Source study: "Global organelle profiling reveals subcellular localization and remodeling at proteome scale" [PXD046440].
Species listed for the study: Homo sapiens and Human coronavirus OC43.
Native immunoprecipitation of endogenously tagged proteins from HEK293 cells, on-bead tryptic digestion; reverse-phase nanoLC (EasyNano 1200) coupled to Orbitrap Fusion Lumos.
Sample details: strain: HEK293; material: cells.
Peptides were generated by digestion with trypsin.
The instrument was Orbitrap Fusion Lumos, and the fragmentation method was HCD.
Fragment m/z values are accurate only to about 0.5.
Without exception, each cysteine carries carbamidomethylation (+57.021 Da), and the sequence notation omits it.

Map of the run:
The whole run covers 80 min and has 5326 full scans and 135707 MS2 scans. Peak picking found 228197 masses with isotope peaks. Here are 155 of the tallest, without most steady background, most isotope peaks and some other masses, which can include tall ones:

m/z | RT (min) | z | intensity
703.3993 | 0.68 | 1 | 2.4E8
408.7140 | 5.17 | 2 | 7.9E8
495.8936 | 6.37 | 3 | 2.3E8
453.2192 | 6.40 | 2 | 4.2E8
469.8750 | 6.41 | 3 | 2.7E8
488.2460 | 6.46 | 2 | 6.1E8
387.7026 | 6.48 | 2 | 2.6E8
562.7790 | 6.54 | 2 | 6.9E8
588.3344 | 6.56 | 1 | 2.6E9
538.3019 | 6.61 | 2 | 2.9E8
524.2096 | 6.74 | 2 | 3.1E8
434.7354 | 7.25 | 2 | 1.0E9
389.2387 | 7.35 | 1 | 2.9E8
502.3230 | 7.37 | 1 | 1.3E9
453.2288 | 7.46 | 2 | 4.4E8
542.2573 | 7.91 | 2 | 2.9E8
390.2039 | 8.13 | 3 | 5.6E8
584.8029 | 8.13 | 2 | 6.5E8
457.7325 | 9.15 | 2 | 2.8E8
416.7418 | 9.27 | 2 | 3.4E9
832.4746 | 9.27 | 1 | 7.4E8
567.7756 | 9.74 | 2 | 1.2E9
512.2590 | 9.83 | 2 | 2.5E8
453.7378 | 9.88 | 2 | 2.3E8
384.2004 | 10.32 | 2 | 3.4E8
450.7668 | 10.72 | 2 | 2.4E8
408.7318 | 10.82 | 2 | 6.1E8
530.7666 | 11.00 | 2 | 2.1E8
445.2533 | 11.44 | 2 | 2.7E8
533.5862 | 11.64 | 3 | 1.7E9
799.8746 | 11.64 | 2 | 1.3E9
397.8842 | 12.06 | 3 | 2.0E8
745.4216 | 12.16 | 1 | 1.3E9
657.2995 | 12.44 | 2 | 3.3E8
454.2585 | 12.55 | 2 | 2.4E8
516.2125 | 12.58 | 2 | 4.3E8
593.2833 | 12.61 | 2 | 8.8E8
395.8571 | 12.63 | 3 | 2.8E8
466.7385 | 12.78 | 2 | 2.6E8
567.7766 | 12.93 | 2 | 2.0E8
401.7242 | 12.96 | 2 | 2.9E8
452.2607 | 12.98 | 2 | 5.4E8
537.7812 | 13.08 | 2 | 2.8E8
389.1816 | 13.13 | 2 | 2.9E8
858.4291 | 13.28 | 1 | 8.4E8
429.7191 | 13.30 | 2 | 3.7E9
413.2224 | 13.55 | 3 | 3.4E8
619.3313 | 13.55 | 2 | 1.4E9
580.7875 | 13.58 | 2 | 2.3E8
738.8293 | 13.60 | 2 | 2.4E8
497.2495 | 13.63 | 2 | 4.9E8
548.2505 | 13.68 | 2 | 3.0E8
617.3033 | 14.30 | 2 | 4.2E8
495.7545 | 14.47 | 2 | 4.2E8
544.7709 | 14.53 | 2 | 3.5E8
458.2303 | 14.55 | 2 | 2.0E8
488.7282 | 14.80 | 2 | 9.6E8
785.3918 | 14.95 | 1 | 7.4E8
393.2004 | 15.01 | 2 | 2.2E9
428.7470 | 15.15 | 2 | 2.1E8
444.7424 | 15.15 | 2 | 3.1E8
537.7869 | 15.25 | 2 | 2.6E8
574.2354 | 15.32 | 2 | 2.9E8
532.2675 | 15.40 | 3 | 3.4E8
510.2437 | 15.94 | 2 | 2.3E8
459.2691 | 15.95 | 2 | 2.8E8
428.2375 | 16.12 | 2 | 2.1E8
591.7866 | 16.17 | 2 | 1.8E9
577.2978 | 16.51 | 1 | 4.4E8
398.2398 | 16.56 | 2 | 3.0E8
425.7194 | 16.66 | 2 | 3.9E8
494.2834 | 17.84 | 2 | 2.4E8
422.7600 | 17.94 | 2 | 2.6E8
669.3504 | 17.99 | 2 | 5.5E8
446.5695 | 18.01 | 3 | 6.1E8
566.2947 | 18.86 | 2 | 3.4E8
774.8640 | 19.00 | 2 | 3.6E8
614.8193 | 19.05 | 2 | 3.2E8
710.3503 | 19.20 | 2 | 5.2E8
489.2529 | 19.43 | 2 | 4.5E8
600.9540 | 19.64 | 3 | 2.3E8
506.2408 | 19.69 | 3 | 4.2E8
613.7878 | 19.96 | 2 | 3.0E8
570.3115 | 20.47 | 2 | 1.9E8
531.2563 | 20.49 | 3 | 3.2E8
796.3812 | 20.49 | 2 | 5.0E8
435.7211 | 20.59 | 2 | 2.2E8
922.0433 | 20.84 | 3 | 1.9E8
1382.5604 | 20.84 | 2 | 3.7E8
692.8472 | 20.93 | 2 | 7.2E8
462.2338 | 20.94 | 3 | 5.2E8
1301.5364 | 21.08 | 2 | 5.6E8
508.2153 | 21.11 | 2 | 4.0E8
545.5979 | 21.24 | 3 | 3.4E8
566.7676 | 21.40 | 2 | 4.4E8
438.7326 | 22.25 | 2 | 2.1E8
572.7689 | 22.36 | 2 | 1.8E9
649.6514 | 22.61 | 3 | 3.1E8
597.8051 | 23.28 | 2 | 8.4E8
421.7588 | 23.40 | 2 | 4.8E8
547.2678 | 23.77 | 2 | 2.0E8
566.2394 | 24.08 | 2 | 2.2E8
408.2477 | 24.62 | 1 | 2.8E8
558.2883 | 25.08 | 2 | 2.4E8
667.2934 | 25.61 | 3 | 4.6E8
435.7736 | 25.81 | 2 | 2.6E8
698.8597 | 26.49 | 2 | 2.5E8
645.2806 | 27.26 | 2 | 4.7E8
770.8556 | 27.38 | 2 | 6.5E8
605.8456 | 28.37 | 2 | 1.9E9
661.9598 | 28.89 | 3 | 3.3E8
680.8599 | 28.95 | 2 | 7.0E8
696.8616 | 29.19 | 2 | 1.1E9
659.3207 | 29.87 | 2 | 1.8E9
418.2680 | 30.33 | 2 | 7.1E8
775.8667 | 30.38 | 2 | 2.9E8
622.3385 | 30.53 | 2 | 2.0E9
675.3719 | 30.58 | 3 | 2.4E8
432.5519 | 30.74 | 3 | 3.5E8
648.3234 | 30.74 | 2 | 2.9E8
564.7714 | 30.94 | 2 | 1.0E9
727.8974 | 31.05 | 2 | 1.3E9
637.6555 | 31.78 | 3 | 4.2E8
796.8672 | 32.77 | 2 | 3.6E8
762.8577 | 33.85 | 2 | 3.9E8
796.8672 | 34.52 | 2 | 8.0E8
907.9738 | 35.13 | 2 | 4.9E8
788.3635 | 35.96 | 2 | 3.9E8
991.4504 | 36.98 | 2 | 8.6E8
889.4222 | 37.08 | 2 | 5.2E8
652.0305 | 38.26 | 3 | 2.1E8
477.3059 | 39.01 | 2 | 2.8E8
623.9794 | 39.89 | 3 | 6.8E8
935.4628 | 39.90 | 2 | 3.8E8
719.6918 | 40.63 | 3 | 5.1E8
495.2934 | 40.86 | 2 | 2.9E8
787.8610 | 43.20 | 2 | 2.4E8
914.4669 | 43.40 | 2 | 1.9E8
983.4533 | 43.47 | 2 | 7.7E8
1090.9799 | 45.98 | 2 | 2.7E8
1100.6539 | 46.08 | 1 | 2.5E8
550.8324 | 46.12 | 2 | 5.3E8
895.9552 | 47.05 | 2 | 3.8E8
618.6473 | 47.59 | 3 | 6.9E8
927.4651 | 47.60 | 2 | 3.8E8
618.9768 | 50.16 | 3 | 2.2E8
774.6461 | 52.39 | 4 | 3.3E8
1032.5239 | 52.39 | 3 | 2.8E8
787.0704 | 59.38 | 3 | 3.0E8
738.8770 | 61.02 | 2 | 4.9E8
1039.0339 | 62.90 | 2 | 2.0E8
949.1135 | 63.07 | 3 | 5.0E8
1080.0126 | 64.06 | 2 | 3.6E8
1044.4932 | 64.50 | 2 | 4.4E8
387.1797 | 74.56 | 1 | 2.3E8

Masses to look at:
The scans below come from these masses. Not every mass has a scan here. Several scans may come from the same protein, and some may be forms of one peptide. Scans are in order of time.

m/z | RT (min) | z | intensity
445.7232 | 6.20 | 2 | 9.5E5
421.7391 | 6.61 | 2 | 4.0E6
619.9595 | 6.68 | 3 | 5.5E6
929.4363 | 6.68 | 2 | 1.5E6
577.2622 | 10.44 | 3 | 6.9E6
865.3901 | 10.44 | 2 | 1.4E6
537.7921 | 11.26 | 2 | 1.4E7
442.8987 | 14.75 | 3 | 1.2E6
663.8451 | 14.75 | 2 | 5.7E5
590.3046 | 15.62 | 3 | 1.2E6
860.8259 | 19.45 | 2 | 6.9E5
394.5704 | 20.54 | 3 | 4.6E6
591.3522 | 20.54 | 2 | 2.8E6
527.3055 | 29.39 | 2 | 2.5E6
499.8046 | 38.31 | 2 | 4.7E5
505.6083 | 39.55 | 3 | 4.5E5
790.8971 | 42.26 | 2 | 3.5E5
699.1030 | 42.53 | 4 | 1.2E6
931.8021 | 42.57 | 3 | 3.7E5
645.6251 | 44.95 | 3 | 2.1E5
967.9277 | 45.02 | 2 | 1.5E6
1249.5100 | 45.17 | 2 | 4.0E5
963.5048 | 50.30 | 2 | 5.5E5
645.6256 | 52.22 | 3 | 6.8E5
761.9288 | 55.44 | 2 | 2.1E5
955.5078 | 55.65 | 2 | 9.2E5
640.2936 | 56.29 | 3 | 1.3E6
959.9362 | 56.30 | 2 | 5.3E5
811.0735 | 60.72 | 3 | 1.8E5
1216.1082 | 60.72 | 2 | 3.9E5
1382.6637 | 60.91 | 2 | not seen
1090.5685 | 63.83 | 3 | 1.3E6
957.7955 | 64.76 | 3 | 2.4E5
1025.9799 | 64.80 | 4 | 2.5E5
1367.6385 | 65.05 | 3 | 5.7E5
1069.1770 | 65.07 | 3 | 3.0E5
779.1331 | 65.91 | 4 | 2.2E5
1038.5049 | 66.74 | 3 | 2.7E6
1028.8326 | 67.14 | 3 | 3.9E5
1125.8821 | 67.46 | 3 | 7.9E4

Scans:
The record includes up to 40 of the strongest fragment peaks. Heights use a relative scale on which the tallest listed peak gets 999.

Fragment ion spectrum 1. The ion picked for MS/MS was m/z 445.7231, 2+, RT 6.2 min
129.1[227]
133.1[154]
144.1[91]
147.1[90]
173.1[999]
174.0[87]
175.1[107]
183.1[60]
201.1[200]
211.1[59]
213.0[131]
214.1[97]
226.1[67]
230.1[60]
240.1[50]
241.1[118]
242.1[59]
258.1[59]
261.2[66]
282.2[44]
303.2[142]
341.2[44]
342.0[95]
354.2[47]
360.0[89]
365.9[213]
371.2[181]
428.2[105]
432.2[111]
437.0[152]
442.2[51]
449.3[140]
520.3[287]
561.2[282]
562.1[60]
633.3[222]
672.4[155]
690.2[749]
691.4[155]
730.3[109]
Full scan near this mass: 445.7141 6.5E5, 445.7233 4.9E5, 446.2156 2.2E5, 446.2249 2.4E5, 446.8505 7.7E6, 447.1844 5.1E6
Assignments: 129.1 is y1-H2O | 133.1 is a1 | 147.1 is y1 | 230.1 is a2 | 240.1 is b2-H2O | 258.1 is b2 | 261.2 is y2 | 354.2 is b3-NH3 | 365.9 is y7 2+ | 371.2 is b3 | 432.2 is y4-NH3 | 442.2 is b4 | 449.3 is y4 | 520.3 is y5 | 633.3 is y6 | 730.3 is y7
Plausible peptides:
#1 CPLASTNK (prob. 99%)
Source protein: Protein POLR1D, isoform 2 (POLR1D, P0DPB5)

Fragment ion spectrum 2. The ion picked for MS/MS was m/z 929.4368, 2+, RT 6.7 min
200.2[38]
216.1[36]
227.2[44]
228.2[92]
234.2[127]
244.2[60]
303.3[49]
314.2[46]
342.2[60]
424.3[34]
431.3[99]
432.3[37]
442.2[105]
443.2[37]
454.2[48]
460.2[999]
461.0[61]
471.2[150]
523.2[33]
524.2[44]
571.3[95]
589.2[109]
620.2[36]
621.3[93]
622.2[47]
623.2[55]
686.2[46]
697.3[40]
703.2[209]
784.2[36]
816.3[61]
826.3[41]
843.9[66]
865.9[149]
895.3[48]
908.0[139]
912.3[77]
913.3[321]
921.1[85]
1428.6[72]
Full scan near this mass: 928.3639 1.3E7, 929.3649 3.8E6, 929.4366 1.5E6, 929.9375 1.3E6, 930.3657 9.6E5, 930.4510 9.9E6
Assignments: 303.3 is y2 | 424.3 is b4-H2O | 431.3 is y3 | 432.3 is y3 isotope | 442.2 is b4 | 443.2 is b4 isotope | 571.3 is b5
Plausible peptides:
#1 TPNEEIDRQNDDQRK (prob. 90%)
Source protein: Dedicator of cytokinesis protein 7 (DOCK7, Q96N67)

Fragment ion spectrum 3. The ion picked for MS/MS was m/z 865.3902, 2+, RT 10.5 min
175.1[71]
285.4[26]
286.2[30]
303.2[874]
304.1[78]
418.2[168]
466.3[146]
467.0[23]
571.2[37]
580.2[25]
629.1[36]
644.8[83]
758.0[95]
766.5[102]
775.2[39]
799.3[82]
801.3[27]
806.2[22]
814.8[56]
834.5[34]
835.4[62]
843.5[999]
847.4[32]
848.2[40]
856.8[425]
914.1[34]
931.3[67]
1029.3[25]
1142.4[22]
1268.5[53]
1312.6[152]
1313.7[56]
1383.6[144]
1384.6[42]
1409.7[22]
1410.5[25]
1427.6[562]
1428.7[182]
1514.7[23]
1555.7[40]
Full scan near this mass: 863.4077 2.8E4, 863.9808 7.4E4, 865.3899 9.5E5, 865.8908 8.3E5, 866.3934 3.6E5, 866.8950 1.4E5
Compared with scan 2, this peptide measures about 128.09 Da lighter. Shared peaks include scan 2's b5. Shifted by that mass: that scan's y2 to 175.1 (y1 here), y3 to 303.2 (y2 here).
Assignments: 175.1 is y1 | 286.2 is y2-NH3 | 303.2 is y2 | 418.2 is y3 | 466.3 is y7 2+ | 571.2 is b5 | 580.2 is y9 2+ | 644.8 is y10 2+ | 766.5 is y12 2+ | 775.2 is y6 | 799.3 is b7 | 814.8 is y13 2+ | 856.8 is precursor-H2O 2+ | 931.3 is y7 | 1029.3 is y8-NH3 | 1142.4 is y9-NH3 | 1312.6 is b11 | 1313.7 is b11 isotope | 1409.7 is b12-H2O | 1410.5 is b12-NH3 | 1427.6 is b12 | 1428.7 is b12 isotope | 1514.7 is y12-NH3 | 1555.7 is b13
Plausible peptides:
#1 TPNEEIDRQNDDQR (prob. 99%)
Source protein: Dedicator of cytokinesis protein 7 (DOCK7, Q96N67)

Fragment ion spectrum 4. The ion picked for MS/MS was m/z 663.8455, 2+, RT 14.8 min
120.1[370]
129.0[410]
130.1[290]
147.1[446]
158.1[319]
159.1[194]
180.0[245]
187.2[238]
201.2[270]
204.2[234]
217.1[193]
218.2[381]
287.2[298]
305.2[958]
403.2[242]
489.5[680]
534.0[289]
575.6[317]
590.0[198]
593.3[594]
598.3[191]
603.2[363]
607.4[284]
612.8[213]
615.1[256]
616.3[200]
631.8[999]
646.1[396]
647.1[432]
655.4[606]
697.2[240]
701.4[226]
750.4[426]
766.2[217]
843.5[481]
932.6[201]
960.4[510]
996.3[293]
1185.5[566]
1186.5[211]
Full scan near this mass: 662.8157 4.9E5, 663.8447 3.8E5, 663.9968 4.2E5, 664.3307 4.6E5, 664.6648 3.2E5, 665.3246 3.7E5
Assignments: 129.0 is y1-H2O | 147.1 is y1 | 201.2 is y2-NH3 | 218.2 is y2 | 287.2 is y5 2+ | 534.0 is y9 2+ | 598.3 is a5 or y10-H2O 2+ | 607.4 is y10 2+ | 701.4 is y6 | 996.3 is b8
Plausible peptides:
#1 LM(+15.99)NNHQLELAK (prob. 99%)
Source protein: Isoform 2 of UDP-N-acetylglucosamine transferase subunit ALG13 (ALG13, Q9NP73-2) (or a close relative)

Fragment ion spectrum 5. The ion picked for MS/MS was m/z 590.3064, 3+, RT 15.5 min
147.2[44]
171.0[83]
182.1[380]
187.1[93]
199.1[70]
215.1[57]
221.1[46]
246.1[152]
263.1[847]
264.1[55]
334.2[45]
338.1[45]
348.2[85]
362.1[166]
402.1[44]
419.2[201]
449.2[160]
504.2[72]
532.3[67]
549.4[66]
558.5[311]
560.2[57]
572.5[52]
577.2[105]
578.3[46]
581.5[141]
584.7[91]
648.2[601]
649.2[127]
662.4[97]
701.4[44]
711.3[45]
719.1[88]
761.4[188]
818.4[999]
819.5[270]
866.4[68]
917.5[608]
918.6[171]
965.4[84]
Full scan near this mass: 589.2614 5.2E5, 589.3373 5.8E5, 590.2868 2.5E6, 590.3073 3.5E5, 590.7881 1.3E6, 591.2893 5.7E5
Assignments: 147.2 is y1 | 584.7 is precursor-H2O 3+ | 662.4 is b12 2+ | 701.4 is b6 | 711.3 is y5 | 719.1 is b13 2+
Plausible peptides:
#1 IRDTSQASAQHQLWK (prob. 90%)
Source protein: Protein FAM83G (FAM83G, A6ND36)

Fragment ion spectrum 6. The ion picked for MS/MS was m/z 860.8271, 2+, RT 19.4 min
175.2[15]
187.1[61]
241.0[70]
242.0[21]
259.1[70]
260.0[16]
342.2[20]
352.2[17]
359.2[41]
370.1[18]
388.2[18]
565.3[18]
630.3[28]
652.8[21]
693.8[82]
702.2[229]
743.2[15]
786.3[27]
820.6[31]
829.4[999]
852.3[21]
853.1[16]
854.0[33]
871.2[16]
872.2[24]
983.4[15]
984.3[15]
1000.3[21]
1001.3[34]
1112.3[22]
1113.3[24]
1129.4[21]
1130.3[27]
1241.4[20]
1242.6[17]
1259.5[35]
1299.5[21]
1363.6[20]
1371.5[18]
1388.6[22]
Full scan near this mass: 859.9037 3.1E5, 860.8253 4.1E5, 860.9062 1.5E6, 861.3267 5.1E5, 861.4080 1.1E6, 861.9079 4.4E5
Assignments: 187.1 is y2-H2O | 1000.3 is b8 | 1112.3 is b9-NH3 | 1129.4 is b9 | 1241.4 is b10-NH3 | 1242.6 is b10-NH3 isotope
Plausible peptides:
#1 QAHFEEEEEEEEEG (prob. 90%)
Source protein: NAD kinase (NADK, O95544)

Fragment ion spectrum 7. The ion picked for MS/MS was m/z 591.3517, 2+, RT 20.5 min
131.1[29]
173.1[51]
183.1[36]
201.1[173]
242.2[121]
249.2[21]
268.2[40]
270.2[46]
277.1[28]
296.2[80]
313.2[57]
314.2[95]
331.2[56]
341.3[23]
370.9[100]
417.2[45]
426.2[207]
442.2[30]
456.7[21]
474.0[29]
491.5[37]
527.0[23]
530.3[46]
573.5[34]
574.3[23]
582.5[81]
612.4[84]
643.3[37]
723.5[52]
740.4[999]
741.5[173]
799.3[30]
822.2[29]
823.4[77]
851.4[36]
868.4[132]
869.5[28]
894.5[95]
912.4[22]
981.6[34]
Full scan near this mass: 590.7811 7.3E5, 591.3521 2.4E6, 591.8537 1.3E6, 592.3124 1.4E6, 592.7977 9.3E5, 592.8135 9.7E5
Assignments: 173.1 is a2 | 183.1 is b2-H2O | 201.1 is b2 | 296.2 is b3-H2O | 314.2 is b3 | 370.9 is y6 2+ | 417.2 is y3 | 442.2 is b4 | 527.0 is y9 2+ | 530.3 is y4 | 582.5 is precursor-H2O 2+ | 643.3 is y5 | 740.4 is y6 | 741.5 is y6 isotope | 868.4 is y7 | 869.5 is y7 isotope | 981.6 is y8
Plausible peptides:
#1 EALQPLINRK (prob. 99%)
Source protein: Dedicator of cytokinesis protein 7 (DOCK7, Q96N67)

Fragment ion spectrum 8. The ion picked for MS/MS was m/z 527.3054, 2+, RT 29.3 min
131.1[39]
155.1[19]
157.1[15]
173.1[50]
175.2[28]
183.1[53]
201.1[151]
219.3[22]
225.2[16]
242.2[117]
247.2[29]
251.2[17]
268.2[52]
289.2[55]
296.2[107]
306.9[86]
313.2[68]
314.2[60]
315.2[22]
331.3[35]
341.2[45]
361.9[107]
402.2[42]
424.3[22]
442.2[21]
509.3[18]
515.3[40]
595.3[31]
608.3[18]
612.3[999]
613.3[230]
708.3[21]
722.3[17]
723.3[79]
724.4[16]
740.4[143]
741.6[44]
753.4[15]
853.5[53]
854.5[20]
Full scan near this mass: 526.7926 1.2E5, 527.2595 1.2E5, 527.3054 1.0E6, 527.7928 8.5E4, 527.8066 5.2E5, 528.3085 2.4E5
Relative to scan 7, the neutral mass is about 128.09 Da lighter. The peaks in common include that scan's b2 and b4. Moved by the same mass, divided by the ion's charge: that scan's y3 to 289.2 (y2 here), y4 to 402.2 (y3 here), y5 to 515.3 (y4 here), y6 to 612.3 (y5 here), y6 2+ to 306.9 (y5 2+ here).
Assignments: 173.1 is a2 | 175.2 is y1 | 183.1 is b2-H2O | 201.1 is b2 | 289.2 is y2 | 296.2 is b3-H2O | 306.9 is y5 2+ | 402.2 is y3 | 424.3 is b4-H2O | 442.2 is b4 | 515.3 is y4 | 595.3 is y5-NH3 | 612.3 is y5 | 613.3 is y5 isotope | 723.3 is y6-NH3 | 724.4 is y6-NH3 isotope | 740.4 is y6 | 853.5 is y7 | 854.5 is y7 isotope
Plausible peptides:
#1 EALQPLINR (prob. 99%)
Source protein: Dedicator of cytokinesis protein 7 (DOCK7, Q96N67)

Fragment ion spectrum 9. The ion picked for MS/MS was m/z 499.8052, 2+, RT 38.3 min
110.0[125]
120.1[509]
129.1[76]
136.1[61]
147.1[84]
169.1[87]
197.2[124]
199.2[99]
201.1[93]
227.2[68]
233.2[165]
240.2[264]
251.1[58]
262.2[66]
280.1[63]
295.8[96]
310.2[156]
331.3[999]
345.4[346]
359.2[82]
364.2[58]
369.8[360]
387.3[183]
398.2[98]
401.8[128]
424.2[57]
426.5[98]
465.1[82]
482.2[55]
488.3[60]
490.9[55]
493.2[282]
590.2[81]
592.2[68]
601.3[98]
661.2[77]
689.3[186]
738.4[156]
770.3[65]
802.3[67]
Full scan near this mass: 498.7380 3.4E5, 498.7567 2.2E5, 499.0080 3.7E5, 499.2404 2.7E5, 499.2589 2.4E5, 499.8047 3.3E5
Assignments: 110.0 is immonium H | 129.1 is y1-H2O | 147.1 is y1 | 233.2 is a2 | 262.2 is y2 | 369.8 is y6 2+ | 398.2 is b3 | 426.5 is y7 2+ | 488.3 is y4 | 490.9 is precursor-H2O 2+ | 493.2 is b4-H2O | 601.3 is y5 | 738.4 is y6
Plausible peptides:
#1 FLHLLLDK (prob. 99%)
Source protein: Dedicator of cytokinesis protein 7 (DOCK7, Q96N67)

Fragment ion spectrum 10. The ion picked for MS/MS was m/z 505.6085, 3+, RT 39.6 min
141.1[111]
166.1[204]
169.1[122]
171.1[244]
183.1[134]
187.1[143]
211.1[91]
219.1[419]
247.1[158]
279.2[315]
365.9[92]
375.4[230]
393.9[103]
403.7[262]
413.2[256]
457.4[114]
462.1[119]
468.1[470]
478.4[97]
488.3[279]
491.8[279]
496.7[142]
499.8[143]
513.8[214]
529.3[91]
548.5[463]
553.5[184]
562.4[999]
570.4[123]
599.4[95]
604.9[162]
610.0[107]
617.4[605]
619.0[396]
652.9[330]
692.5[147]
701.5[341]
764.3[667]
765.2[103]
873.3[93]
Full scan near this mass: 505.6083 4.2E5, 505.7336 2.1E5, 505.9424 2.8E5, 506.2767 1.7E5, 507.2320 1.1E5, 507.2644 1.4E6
Assignments: 166.1 is y1 | 183.1 is a2 | 211.1 is b2 | 279.2 is y2 | 413.2 is b11 3+ | 468.1 is y12 3+ | 478.4 is b5-H2O | 499.8 is precursor-H2O 3+ | 529.3 is y4 | 553.5 is b10-H2O 2+ | 562.4 is b10 2+ | 610.0 is b11-H2O 2+ | 617.4 is y10 2+ | 619.0 is b11 2+ | 652.9 is y11 2+ | 692.5 is y12-H2O 2+ | 701.5 is y12 2+
Plausible peptides:
#1 LPATLTDHHHLLF (prob. 99%)
Source protein: Dedicator of cytokinesis protein 7 (DOCK7, Q96N67)

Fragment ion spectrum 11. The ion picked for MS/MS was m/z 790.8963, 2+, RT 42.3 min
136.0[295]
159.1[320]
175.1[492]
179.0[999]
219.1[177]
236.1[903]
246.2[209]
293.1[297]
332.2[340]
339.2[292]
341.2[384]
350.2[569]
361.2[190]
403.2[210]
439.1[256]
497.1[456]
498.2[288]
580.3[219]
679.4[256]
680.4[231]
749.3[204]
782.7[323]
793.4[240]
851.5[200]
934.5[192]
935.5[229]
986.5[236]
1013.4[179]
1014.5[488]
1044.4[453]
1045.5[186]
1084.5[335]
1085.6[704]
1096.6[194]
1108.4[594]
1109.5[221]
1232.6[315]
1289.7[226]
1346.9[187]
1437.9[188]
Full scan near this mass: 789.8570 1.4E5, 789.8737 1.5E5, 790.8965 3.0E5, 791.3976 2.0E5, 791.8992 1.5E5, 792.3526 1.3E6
Assignments: 136.0 is immonium Y | 179.0 is y1 | 236.1 is y2 | 293.1 is y3 | 332.2 is y4-H2O | 350.2 is y4 | 497.1 is y5 | 580.3 is b6 | 679.4 is b7 | 793.4 is b8 | 1013.4 is b10 | 1084.5 is b11
Plausible peptides:
#1 KPVIAAVNGYAFGGGC (prob. 99%)
Source protein: Enoyl-CoA hydratase, mitochondrial (ECHS1, P30084)

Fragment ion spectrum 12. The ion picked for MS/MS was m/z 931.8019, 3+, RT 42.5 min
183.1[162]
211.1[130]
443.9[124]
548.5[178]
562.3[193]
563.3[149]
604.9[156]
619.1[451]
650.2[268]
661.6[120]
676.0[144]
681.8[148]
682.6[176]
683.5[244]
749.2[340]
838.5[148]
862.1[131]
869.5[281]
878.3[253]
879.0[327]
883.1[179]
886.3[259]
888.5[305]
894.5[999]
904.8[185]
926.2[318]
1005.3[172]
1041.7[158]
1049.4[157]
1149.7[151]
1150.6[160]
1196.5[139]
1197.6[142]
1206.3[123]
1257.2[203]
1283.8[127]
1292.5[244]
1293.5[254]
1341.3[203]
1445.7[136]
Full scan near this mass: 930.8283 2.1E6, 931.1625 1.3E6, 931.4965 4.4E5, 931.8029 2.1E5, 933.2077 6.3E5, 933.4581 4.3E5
Against scan 10, this peptide measures about 1278.58 Da heavier. Recurring here: that scan's b2, b10 2+ and b11 2+. Shifted by that mass, divided by the ion's charge: that scan's y11 2+ to 1292.5 (y21 2+ here), y12 3+ to 894.5 (y22 3+ here).
Assignments: 183.1 is a2 | 211.1 is b2 | 443.9 is y7 2+ | 562.3 is b10 2+ | 619.1 is b11 2+ | 650.2 is y5 | 682.6 is b17 3+ | 749.2 is y6 or b13 2+ | 883.1 is b22 3+ | 886.3 is y7 | 894.5 is y22 3+ | 904.8 is y14 2+ | 1041.7 is y16 2+ | 1049.4 is y8 | 1149.7 is y18 2+ | 1196.5 is y9 | 1206.3 is y19 2+ | 1292.5 is y21 2+
Plausible peptides:
#1 LPATLTDHHHLLFTFYHVSCQQK (prob. 99%)
Source protein: Dedicator of cytokinesis protein 7 (DOCK7, Q96N67)

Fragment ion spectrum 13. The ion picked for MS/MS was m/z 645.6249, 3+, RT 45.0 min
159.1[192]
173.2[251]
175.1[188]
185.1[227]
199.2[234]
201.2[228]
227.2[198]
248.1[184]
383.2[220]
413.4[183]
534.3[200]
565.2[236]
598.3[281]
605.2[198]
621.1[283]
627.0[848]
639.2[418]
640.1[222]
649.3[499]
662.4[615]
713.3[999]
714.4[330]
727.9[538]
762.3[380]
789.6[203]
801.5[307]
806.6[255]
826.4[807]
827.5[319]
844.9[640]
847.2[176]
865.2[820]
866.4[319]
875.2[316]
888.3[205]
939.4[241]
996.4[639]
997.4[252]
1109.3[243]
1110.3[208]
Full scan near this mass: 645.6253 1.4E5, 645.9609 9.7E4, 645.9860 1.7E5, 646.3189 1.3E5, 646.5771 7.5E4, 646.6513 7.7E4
Assignments: 175.1 is y1 | 598.3 is y4 | 639.2 is b5 | 640.1 is b5 isotope | 649.3 is y10 2+ | 713.3 is y5 | 714.4 is y5 isotope | 826.4 is y6 | 827.5 is y6 isotope | 847.2 is b7-H2O | 865.2 is b7 | 939.4 is y7 | 996.4 is b8 | 997.4 is b8 isotope | 1109.3 is b9 | 1110.3 is b9 isotope
Plausible peptides:
#1 EHQEDPEMLIDLM(+15.99)YR (prob. 99%)
Source protein: Dedicator of cytokinesis protein 7 (DOCK7, Q96N67) (or a close relative)

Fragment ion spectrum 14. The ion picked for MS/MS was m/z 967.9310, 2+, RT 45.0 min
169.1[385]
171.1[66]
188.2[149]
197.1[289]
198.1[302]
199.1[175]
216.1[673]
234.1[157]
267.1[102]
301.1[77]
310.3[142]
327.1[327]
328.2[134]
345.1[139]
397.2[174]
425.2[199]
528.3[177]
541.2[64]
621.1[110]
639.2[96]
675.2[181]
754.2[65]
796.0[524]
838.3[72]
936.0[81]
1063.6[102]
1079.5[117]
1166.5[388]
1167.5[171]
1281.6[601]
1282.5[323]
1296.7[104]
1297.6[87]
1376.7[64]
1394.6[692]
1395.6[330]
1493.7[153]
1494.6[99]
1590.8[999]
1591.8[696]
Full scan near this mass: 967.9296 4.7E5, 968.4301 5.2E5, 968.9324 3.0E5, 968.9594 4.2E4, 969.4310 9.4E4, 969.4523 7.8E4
Assignments: 267.1 is b2 | 621.1 is b5-H2O | 639.2 is b5 | 1296.7 is y10 | 1297.6 is y10 isotope | 1394.6 is y11-NH3 | 1395.6 is y11-NH3 isotope
Plausible peptides:
#1 EHQEDPEM(+15.99)LIDLMYR (prob. 35%)
#2 EHQEDPEMLIDLM(+15.99)YR (prob. 25%)
The peaks do not settle the modification site.
Source protein: Dedicator of cytokinesis protein 7 (DOCK7, Q96N67) (or a close relative), if the peptide is right

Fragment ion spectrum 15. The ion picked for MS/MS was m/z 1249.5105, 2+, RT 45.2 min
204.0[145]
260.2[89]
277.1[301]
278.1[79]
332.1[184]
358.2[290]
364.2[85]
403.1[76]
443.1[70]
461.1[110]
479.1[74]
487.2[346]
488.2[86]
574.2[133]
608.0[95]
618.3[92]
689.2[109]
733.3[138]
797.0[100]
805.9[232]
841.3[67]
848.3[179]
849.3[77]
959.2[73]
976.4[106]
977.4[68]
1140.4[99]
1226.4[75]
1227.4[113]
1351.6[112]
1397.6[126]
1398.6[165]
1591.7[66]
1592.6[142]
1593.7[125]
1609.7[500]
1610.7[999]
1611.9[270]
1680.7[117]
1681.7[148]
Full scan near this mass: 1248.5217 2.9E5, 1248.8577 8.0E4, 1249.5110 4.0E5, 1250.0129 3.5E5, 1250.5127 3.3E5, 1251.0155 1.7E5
Assignments: 260.2 is y2 | 358.2 is b3 | 487.2 is b4 | 488.2 is b4 isotope | 574.2 is b5 | 618.3 is y5 | 689.2 is b6 | 733.3 is y6 | 841.3 is y15 2+ | 848.3 is y7 | 849.3 is y7 isotope | 959.2 is y8-NH3 | 976.4 is y8 | 977.4 is y8 isotope | 1140.4 is b11-H2O | 1226.4 is y10 | 1397.6 is y12 | 1591.7 is y14-H2O | 1592.6 is y14-NH3 | 1593.7 is y14-NH3 isotope | 1609.7 is y14 | 1680.7 is y15 | 1681.7 is y15 isotope
Plausible peptides:
#1 (-17.03)-QVFESDEAPDGNSYQDDQDDLK (prob. 99%)
Source protein: Dedicator of cytokinesis protein 7 (DOCK7, Q96N67)

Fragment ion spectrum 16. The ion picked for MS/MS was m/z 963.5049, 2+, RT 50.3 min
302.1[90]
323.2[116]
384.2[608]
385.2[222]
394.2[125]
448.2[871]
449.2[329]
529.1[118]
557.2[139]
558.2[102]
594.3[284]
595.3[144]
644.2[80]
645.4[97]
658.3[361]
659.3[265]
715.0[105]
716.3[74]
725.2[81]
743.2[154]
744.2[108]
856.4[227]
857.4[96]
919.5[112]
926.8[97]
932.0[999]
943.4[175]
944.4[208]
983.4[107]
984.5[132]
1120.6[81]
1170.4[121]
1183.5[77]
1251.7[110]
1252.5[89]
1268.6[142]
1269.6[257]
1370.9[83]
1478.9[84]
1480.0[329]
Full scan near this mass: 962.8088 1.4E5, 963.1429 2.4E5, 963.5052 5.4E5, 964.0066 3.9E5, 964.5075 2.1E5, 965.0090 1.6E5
Assignments: 323.2 is b3 | 394.2 is b4 | 448.2 is y4 | 449.2 is y4 isotope | 529.1 is a5 | 557.2 is b5 | 644.2 is b6 | 658.3 is y6 | 725.2 is b7-H2O | 743.2 is b7 | 856.4 is b8 | 857.4 is b8 isotope | 943.4 is b9 | 983.4 is y9 | 1183.5 is y11 | 1251.7 is b12-NH3 | 1252.5 is b12-NH3 isotope | 1268.6 is b12 | 1478.9 is b14
Plausible peptides:
#1 PPQAYSVLSPEVPLPGM(+15.99)K (prob. 90%)
#2 PPQAYSVLSPEVPLP(+15.99)GMK (prob. 5%)
The peaks do not settle the modification site.
Source protein: Dedicator of cytokinesis protein 7 (DOCK7, Q96N67)

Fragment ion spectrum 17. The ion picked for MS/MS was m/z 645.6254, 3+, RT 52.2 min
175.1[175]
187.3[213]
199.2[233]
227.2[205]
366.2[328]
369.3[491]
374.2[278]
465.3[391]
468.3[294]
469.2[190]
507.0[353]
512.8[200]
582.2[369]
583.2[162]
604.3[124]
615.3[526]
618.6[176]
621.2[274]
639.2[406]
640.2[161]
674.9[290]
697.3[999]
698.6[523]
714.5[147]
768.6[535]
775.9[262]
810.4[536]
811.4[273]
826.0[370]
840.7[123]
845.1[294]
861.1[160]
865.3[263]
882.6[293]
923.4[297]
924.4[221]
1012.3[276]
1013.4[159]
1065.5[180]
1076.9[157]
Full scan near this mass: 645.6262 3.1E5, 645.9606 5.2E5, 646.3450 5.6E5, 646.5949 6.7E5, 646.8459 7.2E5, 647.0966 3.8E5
Same precursor as scan 13, but 7 min later. A modification may sit on another residue here, which would move the fragments between the two sites. Recurring here: that scan's b5, b7 and y1.
Assignments: 175.1 is y1 | 469.2 is y3 | 507.0 is b8 2+ | 582.2 is y4 | 583.2 is y4 isotope | 621.2 is b5-H2O | 639.2 is b5 | 640.2 is b5 isotope | 697.3 is y5 | 810.4 is y6 | 811.4 is y6 isotope | 826.0 is y13-H2O 2+ | 865.3 is b7 | 923.4 is y7 | 924.4 is y7 isotope | 1012.3 is b8 | 1013.4 is b8 isotope
Plausible peptides:
#1 EHQEDPEM(+15.99)LIDLMYR (prob. 99%)
Source protein: Dedicator of cytokinesis protein 7 (DOCK7, Q96N67) (or a close relative)

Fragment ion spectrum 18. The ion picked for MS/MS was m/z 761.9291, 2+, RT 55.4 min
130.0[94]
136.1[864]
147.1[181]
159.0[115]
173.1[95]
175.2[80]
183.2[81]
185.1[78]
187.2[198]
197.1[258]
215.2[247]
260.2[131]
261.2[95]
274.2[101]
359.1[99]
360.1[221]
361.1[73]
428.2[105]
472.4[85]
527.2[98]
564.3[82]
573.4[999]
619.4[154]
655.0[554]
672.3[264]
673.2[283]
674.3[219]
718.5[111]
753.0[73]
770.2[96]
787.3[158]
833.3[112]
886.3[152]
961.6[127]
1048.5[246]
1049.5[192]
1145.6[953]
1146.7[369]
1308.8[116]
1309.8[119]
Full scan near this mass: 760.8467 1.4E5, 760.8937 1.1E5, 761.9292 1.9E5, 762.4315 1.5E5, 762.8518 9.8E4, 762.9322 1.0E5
Assignments: 130.0 is y1-NH3 | 136.1 is immonium Y | 147.1 is y1 | 187.2 is a2 | 197.1 is b2-H2O | 215.2 is b2 | 260.2 is y2 | 359.1 is y3 | 360.1 is b3-H2O | 361.1 is b3-H2O isotope | 472.4 is y4 | 564.3 is y10-H2O 2+ | 573.4 is y10 2+ | 619.4 is y5 | 655.0 is y11 2+ | 672.3 is b6-H2O | 673.2 is b6-NH3 | 718.5 is y6 | 753.0 is precursor-H2O 2+ | 787.3 is b7-H2O | 886.3 is b8-H2O | 961.6 is y8 | 1048.5 is y9 | 1049.5 is y9 isotope | 1145.6 is y10 | 1146.7 is y10 isotope | 1308.8 is y11 | 1309.8 is y11 isotope
Plausible peptides:
#1 ITYPSQDVFLVIK (prob. 99%)
Source protein: Dedicator of cytokinesis protein 7 (DOCK7, Q96N67)

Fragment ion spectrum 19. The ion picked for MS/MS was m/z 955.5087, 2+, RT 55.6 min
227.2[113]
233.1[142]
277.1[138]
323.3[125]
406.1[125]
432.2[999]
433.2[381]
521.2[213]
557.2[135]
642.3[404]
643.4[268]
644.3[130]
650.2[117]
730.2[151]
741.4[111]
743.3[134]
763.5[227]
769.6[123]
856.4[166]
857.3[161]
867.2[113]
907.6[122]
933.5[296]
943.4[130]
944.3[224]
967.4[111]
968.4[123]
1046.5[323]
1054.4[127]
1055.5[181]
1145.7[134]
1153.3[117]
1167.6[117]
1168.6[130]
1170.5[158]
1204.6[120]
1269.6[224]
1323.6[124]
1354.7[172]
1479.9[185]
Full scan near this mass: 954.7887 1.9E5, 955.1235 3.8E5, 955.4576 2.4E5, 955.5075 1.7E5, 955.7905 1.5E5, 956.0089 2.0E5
Against scan 16, this peptide measures about 15.99 Da lighter. Recurring here: scan 16's b3, b5, b6, b7, b8 and b9. Moved by the same mass: scan 16's y4 to 432.2, y6 to 642.3, y9 to 967.4, y11 to 1167.6.
Assignments: 323.3 is b3 | 432.2 is y4 | 433.2 is y4 isotope | 557.2 is b5 | 642.3 is y6 | 644.3 is b6 | 741.4 is y7 | 743.3 is b7 | 856.4 is b8 | 943.4 is b9 | 967.4 is y9 | 1054.4 is y10 | 1167.6 is y11
Plausible peptides:
#1 PPQAYSVLSPEVPLPGMK (prob. 99%)
Source protein: Dedicator of cytokinesis protein 7 (DOCK7, Q96N67)

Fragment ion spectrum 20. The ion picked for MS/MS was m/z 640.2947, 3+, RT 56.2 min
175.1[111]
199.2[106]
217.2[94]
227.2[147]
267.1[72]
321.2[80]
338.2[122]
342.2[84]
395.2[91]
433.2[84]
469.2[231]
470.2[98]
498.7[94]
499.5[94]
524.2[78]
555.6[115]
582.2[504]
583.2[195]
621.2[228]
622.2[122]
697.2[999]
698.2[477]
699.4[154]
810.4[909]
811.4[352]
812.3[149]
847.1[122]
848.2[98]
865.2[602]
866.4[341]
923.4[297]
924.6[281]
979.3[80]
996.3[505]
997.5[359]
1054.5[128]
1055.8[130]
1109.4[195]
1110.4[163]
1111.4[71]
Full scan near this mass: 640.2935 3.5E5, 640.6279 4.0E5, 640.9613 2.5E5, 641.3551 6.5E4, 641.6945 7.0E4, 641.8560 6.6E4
Relative to scan 13, this peptide measures about 15.99 Da lighter. Recurring here: scan 13's b7, b8, b9 and y1. Shifted by that mass: that scan's y4 to 582.2, y5 to 697.2, y6 to 810.4, y7 to 923.4.
Assignments: 175.1 is y1 | 267.1 is b2 | 321.2 is y2-NH3 | 338.2 is y2 | 395.2 is b3 | 433.2 is b7 2+ | 469.2 is y3 | 470.2 is y3 isotope | 498.7 is b8 2+ | 524.2 is b4 | 555.6 is b9 2+ | 582.2 is y4 | 583.2 is y4 isotope | 621.2 is b5-H2O | 622.2 is b5-H2O isotope | 697.2 is y5 | 810.4 is y6 | 811.4 is y6 isotope | 865.2 is b7 | 923.4 is y7 | 979.3 is b8-NH3 | 996.3 is b8 | 997.5 is b8 isotope | 1054.5 is y8 | 1109.4 is b9 | 1110.4 is b9 isotope
Plausible peptides:
#1 EHQEDPEMLIDLMYR (prob. 99%)
Source protein: Dedicator of cytokinesis protein 7 (DOCK7, Q96N67) (or a close relative)

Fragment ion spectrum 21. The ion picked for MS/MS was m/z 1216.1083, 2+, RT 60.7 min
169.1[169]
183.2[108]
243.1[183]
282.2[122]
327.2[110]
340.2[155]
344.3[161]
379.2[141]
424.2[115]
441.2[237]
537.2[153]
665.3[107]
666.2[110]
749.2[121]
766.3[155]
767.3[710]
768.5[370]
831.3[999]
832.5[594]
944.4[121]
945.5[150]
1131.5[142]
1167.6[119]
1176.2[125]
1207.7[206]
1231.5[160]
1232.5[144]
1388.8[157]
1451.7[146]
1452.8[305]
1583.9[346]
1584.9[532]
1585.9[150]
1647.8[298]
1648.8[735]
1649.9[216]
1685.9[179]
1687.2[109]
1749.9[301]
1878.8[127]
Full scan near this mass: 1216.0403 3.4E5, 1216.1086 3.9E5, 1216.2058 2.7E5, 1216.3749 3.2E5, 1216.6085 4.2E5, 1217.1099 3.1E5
Assignments: 243.1 is b2 | 327.2 is b3-NH3 | 344.3 is b3 | 424.2 is b4-NH3 | 441.2 is b4 | 537.2 is b5-NH3 | 665.3 is b6-H2O | 666.2 is b6-NH3 | 766.3 is b7-H2O | 767.3 is b7-NH3 | 768.5 is b7-NH3 isotope | 831.3 is y7 | 832.5 is y7 isotope | 944.4 is y8 | 1231.5 is y10 | 1232.5 is y10 isotope | 1451.7 is y12 | 1647.8 is y14
Plausible peptides:
#1 QNTPLETPVGYTWIPM(+15.99)LQNGR (prob. 90%)
Source protein: Dedicator of cytokinesis protein 7 (DOCK7, Q96N67)

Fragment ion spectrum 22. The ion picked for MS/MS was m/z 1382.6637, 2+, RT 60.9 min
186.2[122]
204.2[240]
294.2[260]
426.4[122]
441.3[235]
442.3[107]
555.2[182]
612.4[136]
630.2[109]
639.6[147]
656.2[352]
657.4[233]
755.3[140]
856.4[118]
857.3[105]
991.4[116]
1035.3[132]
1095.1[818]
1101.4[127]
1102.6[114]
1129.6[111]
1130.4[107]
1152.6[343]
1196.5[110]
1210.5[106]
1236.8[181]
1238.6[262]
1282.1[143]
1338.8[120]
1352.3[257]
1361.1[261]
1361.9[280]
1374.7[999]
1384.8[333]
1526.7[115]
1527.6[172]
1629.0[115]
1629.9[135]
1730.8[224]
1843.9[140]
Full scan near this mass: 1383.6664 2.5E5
Assignments: 294.2 is y2 | 441.3 is y3 | 555.2 is y4 | 630.2 is b7-H2O | 656.2 is y5 | 755.3 is y6 | 856.4 is y7 | 1035.3 is b10 | 1238.6 is y11 | 1282.1 is y23 2+ | 1352.3 is b13-H2O | 1526.7 is b14 | 1629.0 is y14 | 1629.9 is y14 isotope
Plausible peptides:
#1 TTSGDDACNLTSFRPATLTVTNFFK (prob. 90%)
Source protein: Dedicator of cytokinesis protein 7 (DOCK7, Q96N67)

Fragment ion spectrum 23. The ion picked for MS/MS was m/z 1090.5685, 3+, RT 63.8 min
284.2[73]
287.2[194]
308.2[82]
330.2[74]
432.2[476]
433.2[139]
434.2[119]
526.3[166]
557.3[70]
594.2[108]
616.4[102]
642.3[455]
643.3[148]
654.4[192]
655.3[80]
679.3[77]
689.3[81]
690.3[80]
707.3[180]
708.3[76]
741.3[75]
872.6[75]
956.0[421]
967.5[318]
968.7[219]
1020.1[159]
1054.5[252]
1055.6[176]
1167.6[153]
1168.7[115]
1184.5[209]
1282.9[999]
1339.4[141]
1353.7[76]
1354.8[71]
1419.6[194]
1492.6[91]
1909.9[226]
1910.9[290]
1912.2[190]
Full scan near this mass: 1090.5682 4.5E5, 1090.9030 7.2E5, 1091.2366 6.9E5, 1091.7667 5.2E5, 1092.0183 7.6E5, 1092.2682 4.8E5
Compared with scan 19, this peptide measures about 1359.68 Da heavier. The peaks in common include scan 19's y4, y6, y7, y9, y10 and y11.
Assignments: 287.2 is b3 | 432.2 is y4 | 433.2 is y4 isotope | 594.2 is b5 | 642.3 is y6 | 643.3 is y6 isotope | 679.3 is a6 | 689.3 is b6-H2O | 707.3 is b6 | 708.3 is b6 isotope | 741.3 is y7 | 956.0 is y18 2+ | 967.5 is y9 | 968.7 is y9 isotope | 1054.5 is y10 | 1055.6 is y10 isotope | 1167.6 is y11 | 1168.7 is y11 isotope | 1184.5 is y22 2+ | 1353.7 is y13 | 1354.8 is y13 isotope | 1419.6 is b26 2+ | 1492.6 is y27 2+ | 1909.9 is y18 | 1910.9 is y18 isotope
Plausible peptides:
#1 TGQFCLPVSLEKPPQAYSVLSPEVPLPGMK (prob. 90%)
Source protein: Dedicator of cytokinesis protein 7 (DOCK7, Q96N67)

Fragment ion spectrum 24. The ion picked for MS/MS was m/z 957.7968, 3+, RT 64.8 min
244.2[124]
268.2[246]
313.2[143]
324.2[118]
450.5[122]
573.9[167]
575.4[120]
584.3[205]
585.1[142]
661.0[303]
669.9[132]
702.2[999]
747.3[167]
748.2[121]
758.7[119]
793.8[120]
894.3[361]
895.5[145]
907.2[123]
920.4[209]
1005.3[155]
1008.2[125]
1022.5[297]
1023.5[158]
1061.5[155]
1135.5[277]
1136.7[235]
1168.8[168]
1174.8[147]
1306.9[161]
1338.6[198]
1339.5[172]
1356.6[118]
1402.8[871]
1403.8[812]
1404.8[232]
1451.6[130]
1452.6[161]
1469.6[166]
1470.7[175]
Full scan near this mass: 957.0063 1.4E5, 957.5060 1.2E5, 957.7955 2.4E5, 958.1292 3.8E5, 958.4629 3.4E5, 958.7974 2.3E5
Assignments: 324.2 is b3 | 584.3 is b5 | 702.2 is y13 2+ | 747.3 is b6 | 758.7 is y14 2+ | 894.3 is y8 | 895.5 is y8 isotope | 907.2 is b7 | 1008.2 is b8 | 1022.5 is y9 | 1023.5 is y9 isotope | 1135.5 is y10 | 1136.7 is y10 isotope | 1306.9 is b23 2+ | 1338.6 is b11-H2O | 1339.5 is b11-H2O isotope | 1356.6 is b11 | 1402.8 is y13 | 1403.8 is y13 isotope | 1451.6 is b12-H2O | 1469.6 is b12 | 1470.7 is b12 isotope
Plausible peptides:
#1 EGHLFYCTCSTLPGLLQSMDLSTLK (prob. 99%)
Source protein: Isoform 2 of UDP-N-acetylglucosamine transferase subunit ALG13 (ALG13, Q9NP73-2)

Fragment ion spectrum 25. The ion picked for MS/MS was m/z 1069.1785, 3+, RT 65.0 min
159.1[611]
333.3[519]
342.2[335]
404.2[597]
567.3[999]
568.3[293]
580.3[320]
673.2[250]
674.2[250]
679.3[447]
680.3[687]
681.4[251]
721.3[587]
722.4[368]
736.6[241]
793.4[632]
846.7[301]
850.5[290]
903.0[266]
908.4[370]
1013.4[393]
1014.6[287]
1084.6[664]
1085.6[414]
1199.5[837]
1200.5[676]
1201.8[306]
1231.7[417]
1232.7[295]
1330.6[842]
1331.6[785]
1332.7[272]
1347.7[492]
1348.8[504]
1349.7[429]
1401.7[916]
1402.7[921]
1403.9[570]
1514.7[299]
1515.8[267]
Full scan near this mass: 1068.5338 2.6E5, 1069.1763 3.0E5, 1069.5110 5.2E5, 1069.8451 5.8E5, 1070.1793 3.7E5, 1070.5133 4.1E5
Compared with scan 11, this peptide measures about 1624.74 Da heavier. Recurring here: that scan's b6, b7, b10 and b11.
Assignments: 333.3 is y3 | 404.2 is y4 | 567.3 is y5 | 568.3 is y5 isotope | 580.3 is b6 | 673.2 is b14 2+ | 679.3 is b7 | 680.3 is y6 | 681.4 is y6 isotope | 793.4 is y7 or b8 | 846.7 is b17 2+ | 850.5 is b9 | 903.0 is b18 2+ | 908.4 is y8 | 1013.4 is b10 | 1014.6 is b10 isotope | 1084.6 is b11 | 1085.6 is b11 isotope | 1199.5 is y10 | 1200.5 is y10 isotope | 1231.7 is b12 | 1232.7 is b12 isotope | 1330.6 is y11 | 1331.6 is y11 isotope | 1401.7 is y12 or b26 2+ | 1402.7 is b15 | 1403.9 is b15 isotope | 1514.7 is y13 | 1515.8 is y13 isotope
Plausible peptides:
#1 KPVIAAVNGYAFGGGCELAMMCDIIYAGEK (prob. 99%)
Source protein: Enoyl-CoA hydratase, mitochondrial (ECHS1, P30084)

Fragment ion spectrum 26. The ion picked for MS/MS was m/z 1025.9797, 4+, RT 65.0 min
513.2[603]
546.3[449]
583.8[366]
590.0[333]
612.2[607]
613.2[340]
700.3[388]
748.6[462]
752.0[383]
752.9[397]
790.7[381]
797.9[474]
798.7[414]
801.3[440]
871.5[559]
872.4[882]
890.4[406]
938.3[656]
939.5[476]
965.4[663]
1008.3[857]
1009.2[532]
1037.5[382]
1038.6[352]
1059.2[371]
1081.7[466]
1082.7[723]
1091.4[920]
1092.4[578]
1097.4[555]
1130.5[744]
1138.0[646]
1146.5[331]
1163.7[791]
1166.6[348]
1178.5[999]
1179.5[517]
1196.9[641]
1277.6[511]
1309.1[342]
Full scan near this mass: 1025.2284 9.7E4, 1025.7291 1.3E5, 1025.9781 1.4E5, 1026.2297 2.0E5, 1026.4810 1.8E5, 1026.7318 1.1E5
Assignments: 890.4 is b8 | 1037.5 is b9 | 1091.4 is y10 | 1092.4 is y10 isotope | 1178.5 is y11 | 1179.5 is y11 isotope | 1277.6 is y12
Plausible peptides:
#1 YLPVGCVTFQNISSNVLEESAVSDDVVSPDEEGICSGK (prob. 60%)
Source protein: Dedicator of cytokinesis protein 7 (DOCK7, Q96N67), if the peptide is right

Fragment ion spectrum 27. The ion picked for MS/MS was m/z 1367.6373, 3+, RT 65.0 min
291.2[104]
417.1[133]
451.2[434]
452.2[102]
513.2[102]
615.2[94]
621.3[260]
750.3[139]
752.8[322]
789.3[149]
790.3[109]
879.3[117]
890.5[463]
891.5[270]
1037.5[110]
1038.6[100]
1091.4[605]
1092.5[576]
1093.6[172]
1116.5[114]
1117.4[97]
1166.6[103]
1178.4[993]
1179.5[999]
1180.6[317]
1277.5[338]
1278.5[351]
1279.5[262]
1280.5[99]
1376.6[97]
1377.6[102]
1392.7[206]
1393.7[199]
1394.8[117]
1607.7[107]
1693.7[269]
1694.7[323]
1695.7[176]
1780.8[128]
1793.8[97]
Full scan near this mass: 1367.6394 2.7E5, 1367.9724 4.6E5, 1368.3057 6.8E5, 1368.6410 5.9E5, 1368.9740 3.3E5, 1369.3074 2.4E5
Assignments: 291.2 is y3 | 451.2 is y4 | 452.2 is y4 isotope | 513.2 is b5-NH3 | 621.3 is y6 | 750.3 is y7 | 789.3 is b7 | 879.3 is y8 | 890.5 is b8 | 891.5 is b8 isotope | 1037.5 is b9 | 1091.4 is y10 | 1178.4 is y11 | 1277.5 is y12 | 1376.6 is y13 | 1377.6 is y13 isotope | 1392.7 is b12 | 1393.7 is b12 isotope | 1693.7 is y16 | 1694.7 is y16 isotope
Plausible peptides:
#1 YLPVGCVTFQNISSNVLEESAVSDDVVSPDEEGICSGK (prob. 90%)
Source protein: Dedicator of cytokinesis protein 7 (DOCK7, Q96N67)

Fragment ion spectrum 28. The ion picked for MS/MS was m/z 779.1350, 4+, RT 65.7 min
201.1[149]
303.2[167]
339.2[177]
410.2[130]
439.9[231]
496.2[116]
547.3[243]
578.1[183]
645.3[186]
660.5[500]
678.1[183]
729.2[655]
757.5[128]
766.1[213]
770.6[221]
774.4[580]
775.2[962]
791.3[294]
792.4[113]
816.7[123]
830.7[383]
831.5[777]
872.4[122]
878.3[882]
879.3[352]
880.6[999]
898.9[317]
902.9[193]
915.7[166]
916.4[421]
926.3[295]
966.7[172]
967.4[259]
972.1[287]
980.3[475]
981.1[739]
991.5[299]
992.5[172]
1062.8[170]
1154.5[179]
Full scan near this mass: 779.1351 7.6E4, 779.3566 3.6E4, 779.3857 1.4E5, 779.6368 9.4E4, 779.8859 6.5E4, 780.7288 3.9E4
Assignments: 303.2 is y2 | 339.2 is b3 | 410.2 is b4 | 439.9 is y7 2+ | 496.2 is y8 2+ | 547.3 is y4 | 645.3 is y17 3+ | 678.1 is y18 3+ or y11 2+ | 774.4 is b15 2+ | 791.3 is y6 or b8-H2O | 830.7 is b16 2+ | 878.3 is y7 | 879.3 is y7 isotope | 880.6 is b17 2+ | 898.9 is y16 2+ | 916.4 is b18 2+ | 967.4 is y17 2+ | 980.3 is b19 2+ | 991.5 is y8 | 992.5 is y8 isotope | 1154.5 is y9
Plausible peptides:
#1 SNHAEAAQCLVHSAALVAEYLSMLEDRK (prob. 99%)
Source protein: Dedicator of cytokinesis protein 7 (DOCK7, Q96N67)

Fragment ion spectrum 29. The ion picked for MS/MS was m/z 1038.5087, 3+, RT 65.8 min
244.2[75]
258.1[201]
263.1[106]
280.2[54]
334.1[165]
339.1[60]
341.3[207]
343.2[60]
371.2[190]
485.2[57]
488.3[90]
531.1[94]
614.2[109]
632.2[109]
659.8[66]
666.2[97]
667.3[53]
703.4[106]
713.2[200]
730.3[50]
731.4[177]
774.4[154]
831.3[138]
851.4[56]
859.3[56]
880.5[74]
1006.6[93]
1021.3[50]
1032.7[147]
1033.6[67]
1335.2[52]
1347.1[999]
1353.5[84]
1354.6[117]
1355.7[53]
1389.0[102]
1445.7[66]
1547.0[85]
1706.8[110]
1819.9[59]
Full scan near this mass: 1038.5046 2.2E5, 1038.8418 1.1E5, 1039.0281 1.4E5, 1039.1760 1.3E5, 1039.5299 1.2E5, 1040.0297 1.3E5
Assignments: 339.1 is b3 | 341.3 is b7 2+ | 485.2 is b9 2+ | 659.8 is b12 2+ | 703.4 is b13 2+ | 774.4 is b15 2+ or y6-NH3 | 831.3 is b16 2+ | 859.3 is y23 3+ | 880.5 is b17 2+ | 1032.7 is precursor-H2O 3+ | 1354.6 is y11 | 1355.7 is y11 isotope
Plausible peptides:
#1 SNHAEAAQCLVHSAALVAEYLSMLEDRK (prob. 90%)
Source protein: Dedicator of cytokinesis protein 7 (DOCK7, Q96N67)

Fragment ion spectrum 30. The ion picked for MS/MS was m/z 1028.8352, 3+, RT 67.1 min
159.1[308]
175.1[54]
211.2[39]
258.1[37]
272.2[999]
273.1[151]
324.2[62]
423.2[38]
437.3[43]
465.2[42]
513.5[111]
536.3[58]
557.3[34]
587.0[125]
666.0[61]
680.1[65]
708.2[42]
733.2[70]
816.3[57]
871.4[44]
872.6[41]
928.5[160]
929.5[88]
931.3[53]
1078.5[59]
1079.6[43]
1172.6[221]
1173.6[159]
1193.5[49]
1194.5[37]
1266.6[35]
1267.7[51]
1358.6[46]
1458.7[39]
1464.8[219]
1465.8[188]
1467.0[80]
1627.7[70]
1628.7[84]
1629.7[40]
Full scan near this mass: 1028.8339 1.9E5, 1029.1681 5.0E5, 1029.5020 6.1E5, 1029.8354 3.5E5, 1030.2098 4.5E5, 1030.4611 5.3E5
Assignments: 159.1 is immonium W | 175.1 is y1 | 211.2 is b2 | 272.2 is y2 | 324.2 is b3 | 437.3 is b4 | 513.5 is b10 2+ | 536.3 is b5 | 557.3 is y5 | 587.0 is b11 2+ | 708.2 is b7 | 816.3 is y7 | 871.4 is b8 | 928.5 is b9 | 929.5 is b9 isotope | 931.3 is y8 | 1078.5 is y9 | 1079.6 is y9 isotope | 1172.6 is b11 | 1173.6 is b11 isotope | 1266.6 is y11 | 1358.6 is b12 | 1464.8 is y13 | 1465.8 is y13 isotope | 1627.7 is y14 | 1628.7 is y14 isotope
Plausible peptides:
#1 IPIIVGDYGPM(+15.99)WVYPTSTFDCVVADPR (prob. 99%)
Source protein: Sorting nexin-9 (SNX9, Q9Y5X1)

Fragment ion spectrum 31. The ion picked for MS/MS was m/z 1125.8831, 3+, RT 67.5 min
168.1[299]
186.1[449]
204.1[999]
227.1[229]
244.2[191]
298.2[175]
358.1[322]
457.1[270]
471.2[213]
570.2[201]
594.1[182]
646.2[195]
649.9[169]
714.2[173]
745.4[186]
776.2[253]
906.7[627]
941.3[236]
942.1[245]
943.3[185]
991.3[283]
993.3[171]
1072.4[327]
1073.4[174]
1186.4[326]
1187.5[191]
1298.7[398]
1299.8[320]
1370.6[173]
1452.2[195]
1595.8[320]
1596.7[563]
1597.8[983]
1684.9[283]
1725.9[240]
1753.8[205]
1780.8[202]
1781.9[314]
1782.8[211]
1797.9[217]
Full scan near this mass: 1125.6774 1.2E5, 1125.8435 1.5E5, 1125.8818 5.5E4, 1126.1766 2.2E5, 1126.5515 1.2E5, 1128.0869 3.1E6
Assignments: 358.1 is b6 2+ | 471.2 is b9 2+ | 646.2 is y5 | 649.9 is y11 2+ | 714.2 is b6 | 745.4 is y6 | 941.3 is b9 | 1072.4 is b10 | 1073.4 is b10 isotope | 1298.7 is y11 | 1299.8 is y11 isotope | 1595.8 is y14 | 1780.8 is b16
Plausible peptides:
#1 AERDELAGVMIFSTMEPEAPDLDLVEIEQK (prob. 60%)
Source protein: Sorting nexin-9 (SNX9, Q9Y5X1), if the peptide is right

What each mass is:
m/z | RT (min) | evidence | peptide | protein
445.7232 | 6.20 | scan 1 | CPLASTNK | POLR1D
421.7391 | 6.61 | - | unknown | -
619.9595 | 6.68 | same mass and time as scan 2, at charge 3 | TPNEEIDRQNDDQRK | DOCK7
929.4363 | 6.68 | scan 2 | TPNEEIDRQNDDQRK | DOCK7
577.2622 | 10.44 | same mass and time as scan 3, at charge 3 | TPNEEIDRQNDDQR | DOCK7
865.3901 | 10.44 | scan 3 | TPNEEIDRQNDDQR | DOCK7
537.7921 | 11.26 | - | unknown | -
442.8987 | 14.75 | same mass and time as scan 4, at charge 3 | LM(+15.99)NNHQLELAK | ALG13 (or a close relative)
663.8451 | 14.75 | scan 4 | LM(+15.99)NNHQLELAK | ALG13 (or a close relative)
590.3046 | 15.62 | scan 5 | IRDTSQASAQHQLWK | FAM83G
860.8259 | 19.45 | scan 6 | QAHFEEEEEEEEEG | NADK
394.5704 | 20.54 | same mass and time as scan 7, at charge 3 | EALQPLINRK | DOCK7
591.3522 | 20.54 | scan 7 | EALQPLINRK | DOCK7
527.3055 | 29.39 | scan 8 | EALQPLINR | DOCK7
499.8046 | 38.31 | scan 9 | FLHLLLDK | DOCK7
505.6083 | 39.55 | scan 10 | LPATLTDHHHLLF | DOCK7
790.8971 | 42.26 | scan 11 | KPVIAAVNGYAFGGGC | ECHS1
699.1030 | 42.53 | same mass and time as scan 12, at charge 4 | LPATLTDHHHLLFTFYHVSCQQK | DOCK7
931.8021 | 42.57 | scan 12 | LPATLTDHHHLLFTFYHVSCQQK | DOCK7
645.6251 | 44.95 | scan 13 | EHQEDPEMLIDLM(+15.99)YR | DOCK7 (or a close relative)
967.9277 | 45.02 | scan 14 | EHQEDPEM(+15.99)LIDLMYR (only a guess) | DOCK7 (or a close relative), if the peptide is right
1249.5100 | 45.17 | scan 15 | (-17.03)-QVFESDEAPDGNSYQDDQDDLK | DOCK7
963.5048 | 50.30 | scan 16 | PPQAYSVLSPEVPLPGM(+15.99)K (site uncertain) | DOCK7
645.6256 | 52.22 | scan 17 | EHQEDPEM(+15.99)LIDLMYR | DOCK7 (or a close relative)
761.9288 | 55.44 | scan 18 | ITYPSQDVFLVIK | DOCK7
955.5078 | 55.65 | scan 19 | PPQAYSVLSPEVPLPGMK | DOCK7
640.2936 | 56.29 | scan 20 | EHQEDPEMLIDLMYR | DOCK7 (or a close relative)
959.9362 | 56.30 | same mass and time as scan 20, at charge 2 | EHQEDPEMLIDLMYR | DOCK7 (or a close relative)
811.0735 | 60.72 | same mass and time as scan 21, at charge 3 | QNTPLETPVGYTWIPM(+15.99)LQNGR | DOCK7
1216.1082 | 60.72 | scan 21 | QNTPLETPVGYTWIPM(+15.99)LQNGR | DOCK7
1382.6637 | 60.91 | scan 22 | TTSGDDACNLTSFRPATLTVTNFFK | DOCK7
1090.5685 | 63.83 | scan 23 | TGQFCLPVSLEKPPQAYSVLSPEVPLPGMK | DOCK7
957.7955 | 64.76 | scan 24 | EGHLFYCTCSTLPGLLQSMDLSTLK | ALG13
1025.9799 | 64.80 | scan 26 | YLPVGCVTFQNISSNVLEESAVSDDVVSPDEEGICSGK (uncertain) | DOCK7, if the peptide is right
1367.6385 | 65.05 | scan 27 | YLPVGCVTFQNISSNVLEESAVSDDVVSPDEEGICSGK | DOCK7
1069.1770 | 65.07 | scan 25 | KPVIAAVNGYAFGGGCELAMMCDIIYAGEK | ECHS1
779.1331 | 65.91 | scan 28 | SNHAEAAQCLVHSAALVAEYLSMLEDRK | DOCK7
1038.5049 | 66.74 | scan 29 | SNHAEAAQCLVHSAALVAEYLSMLEDRK | DOCK7
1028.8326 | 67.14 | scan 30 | IPIIVGDYGPM(+15.99)WVYPTSTFDCVVADPR | SNX9
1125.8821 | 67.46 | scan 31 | AERDELAGVMIFSTMEPEAPDLDLVEIEQK (uncertain) | SNX9, if the peptide is right

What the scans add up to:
- Scans 2, 3, 7, 8, 9, 10, 12, 13, 15, 16, 17, 18, 19, 20, 21, 22, 23, 27, 28 and 29: 16 peptides of Dedicator of cytokinesis protein 7 (DOCK7, Q96N67). These scans cover residues 156-177, 214-228, 333-345, 450-474, 636-679, 682-711, 788-795, 1661-1675, 1702-1767 and 2103-2112 of its 2140 residues. 1 of the peptides could also come from a close relative. Scans 14 and 26 may belong here too.
- Scans 4 and 24: 2 peptides of Isoform 2 of UDP-N-acetylglucosamine transferase subunit ALG13 (ALG13, Q9NP73-2). These scans cover residues 104-114 and 119-143 of its 165 residues. 1 of the peptides could also come from a close relative.
- Scans 11 and 25: 2 peptides of Enoyl-CoA hydratase, mitochondrial (ECHS1, P30084). These scans cover residues 128-157 of its 290 residues.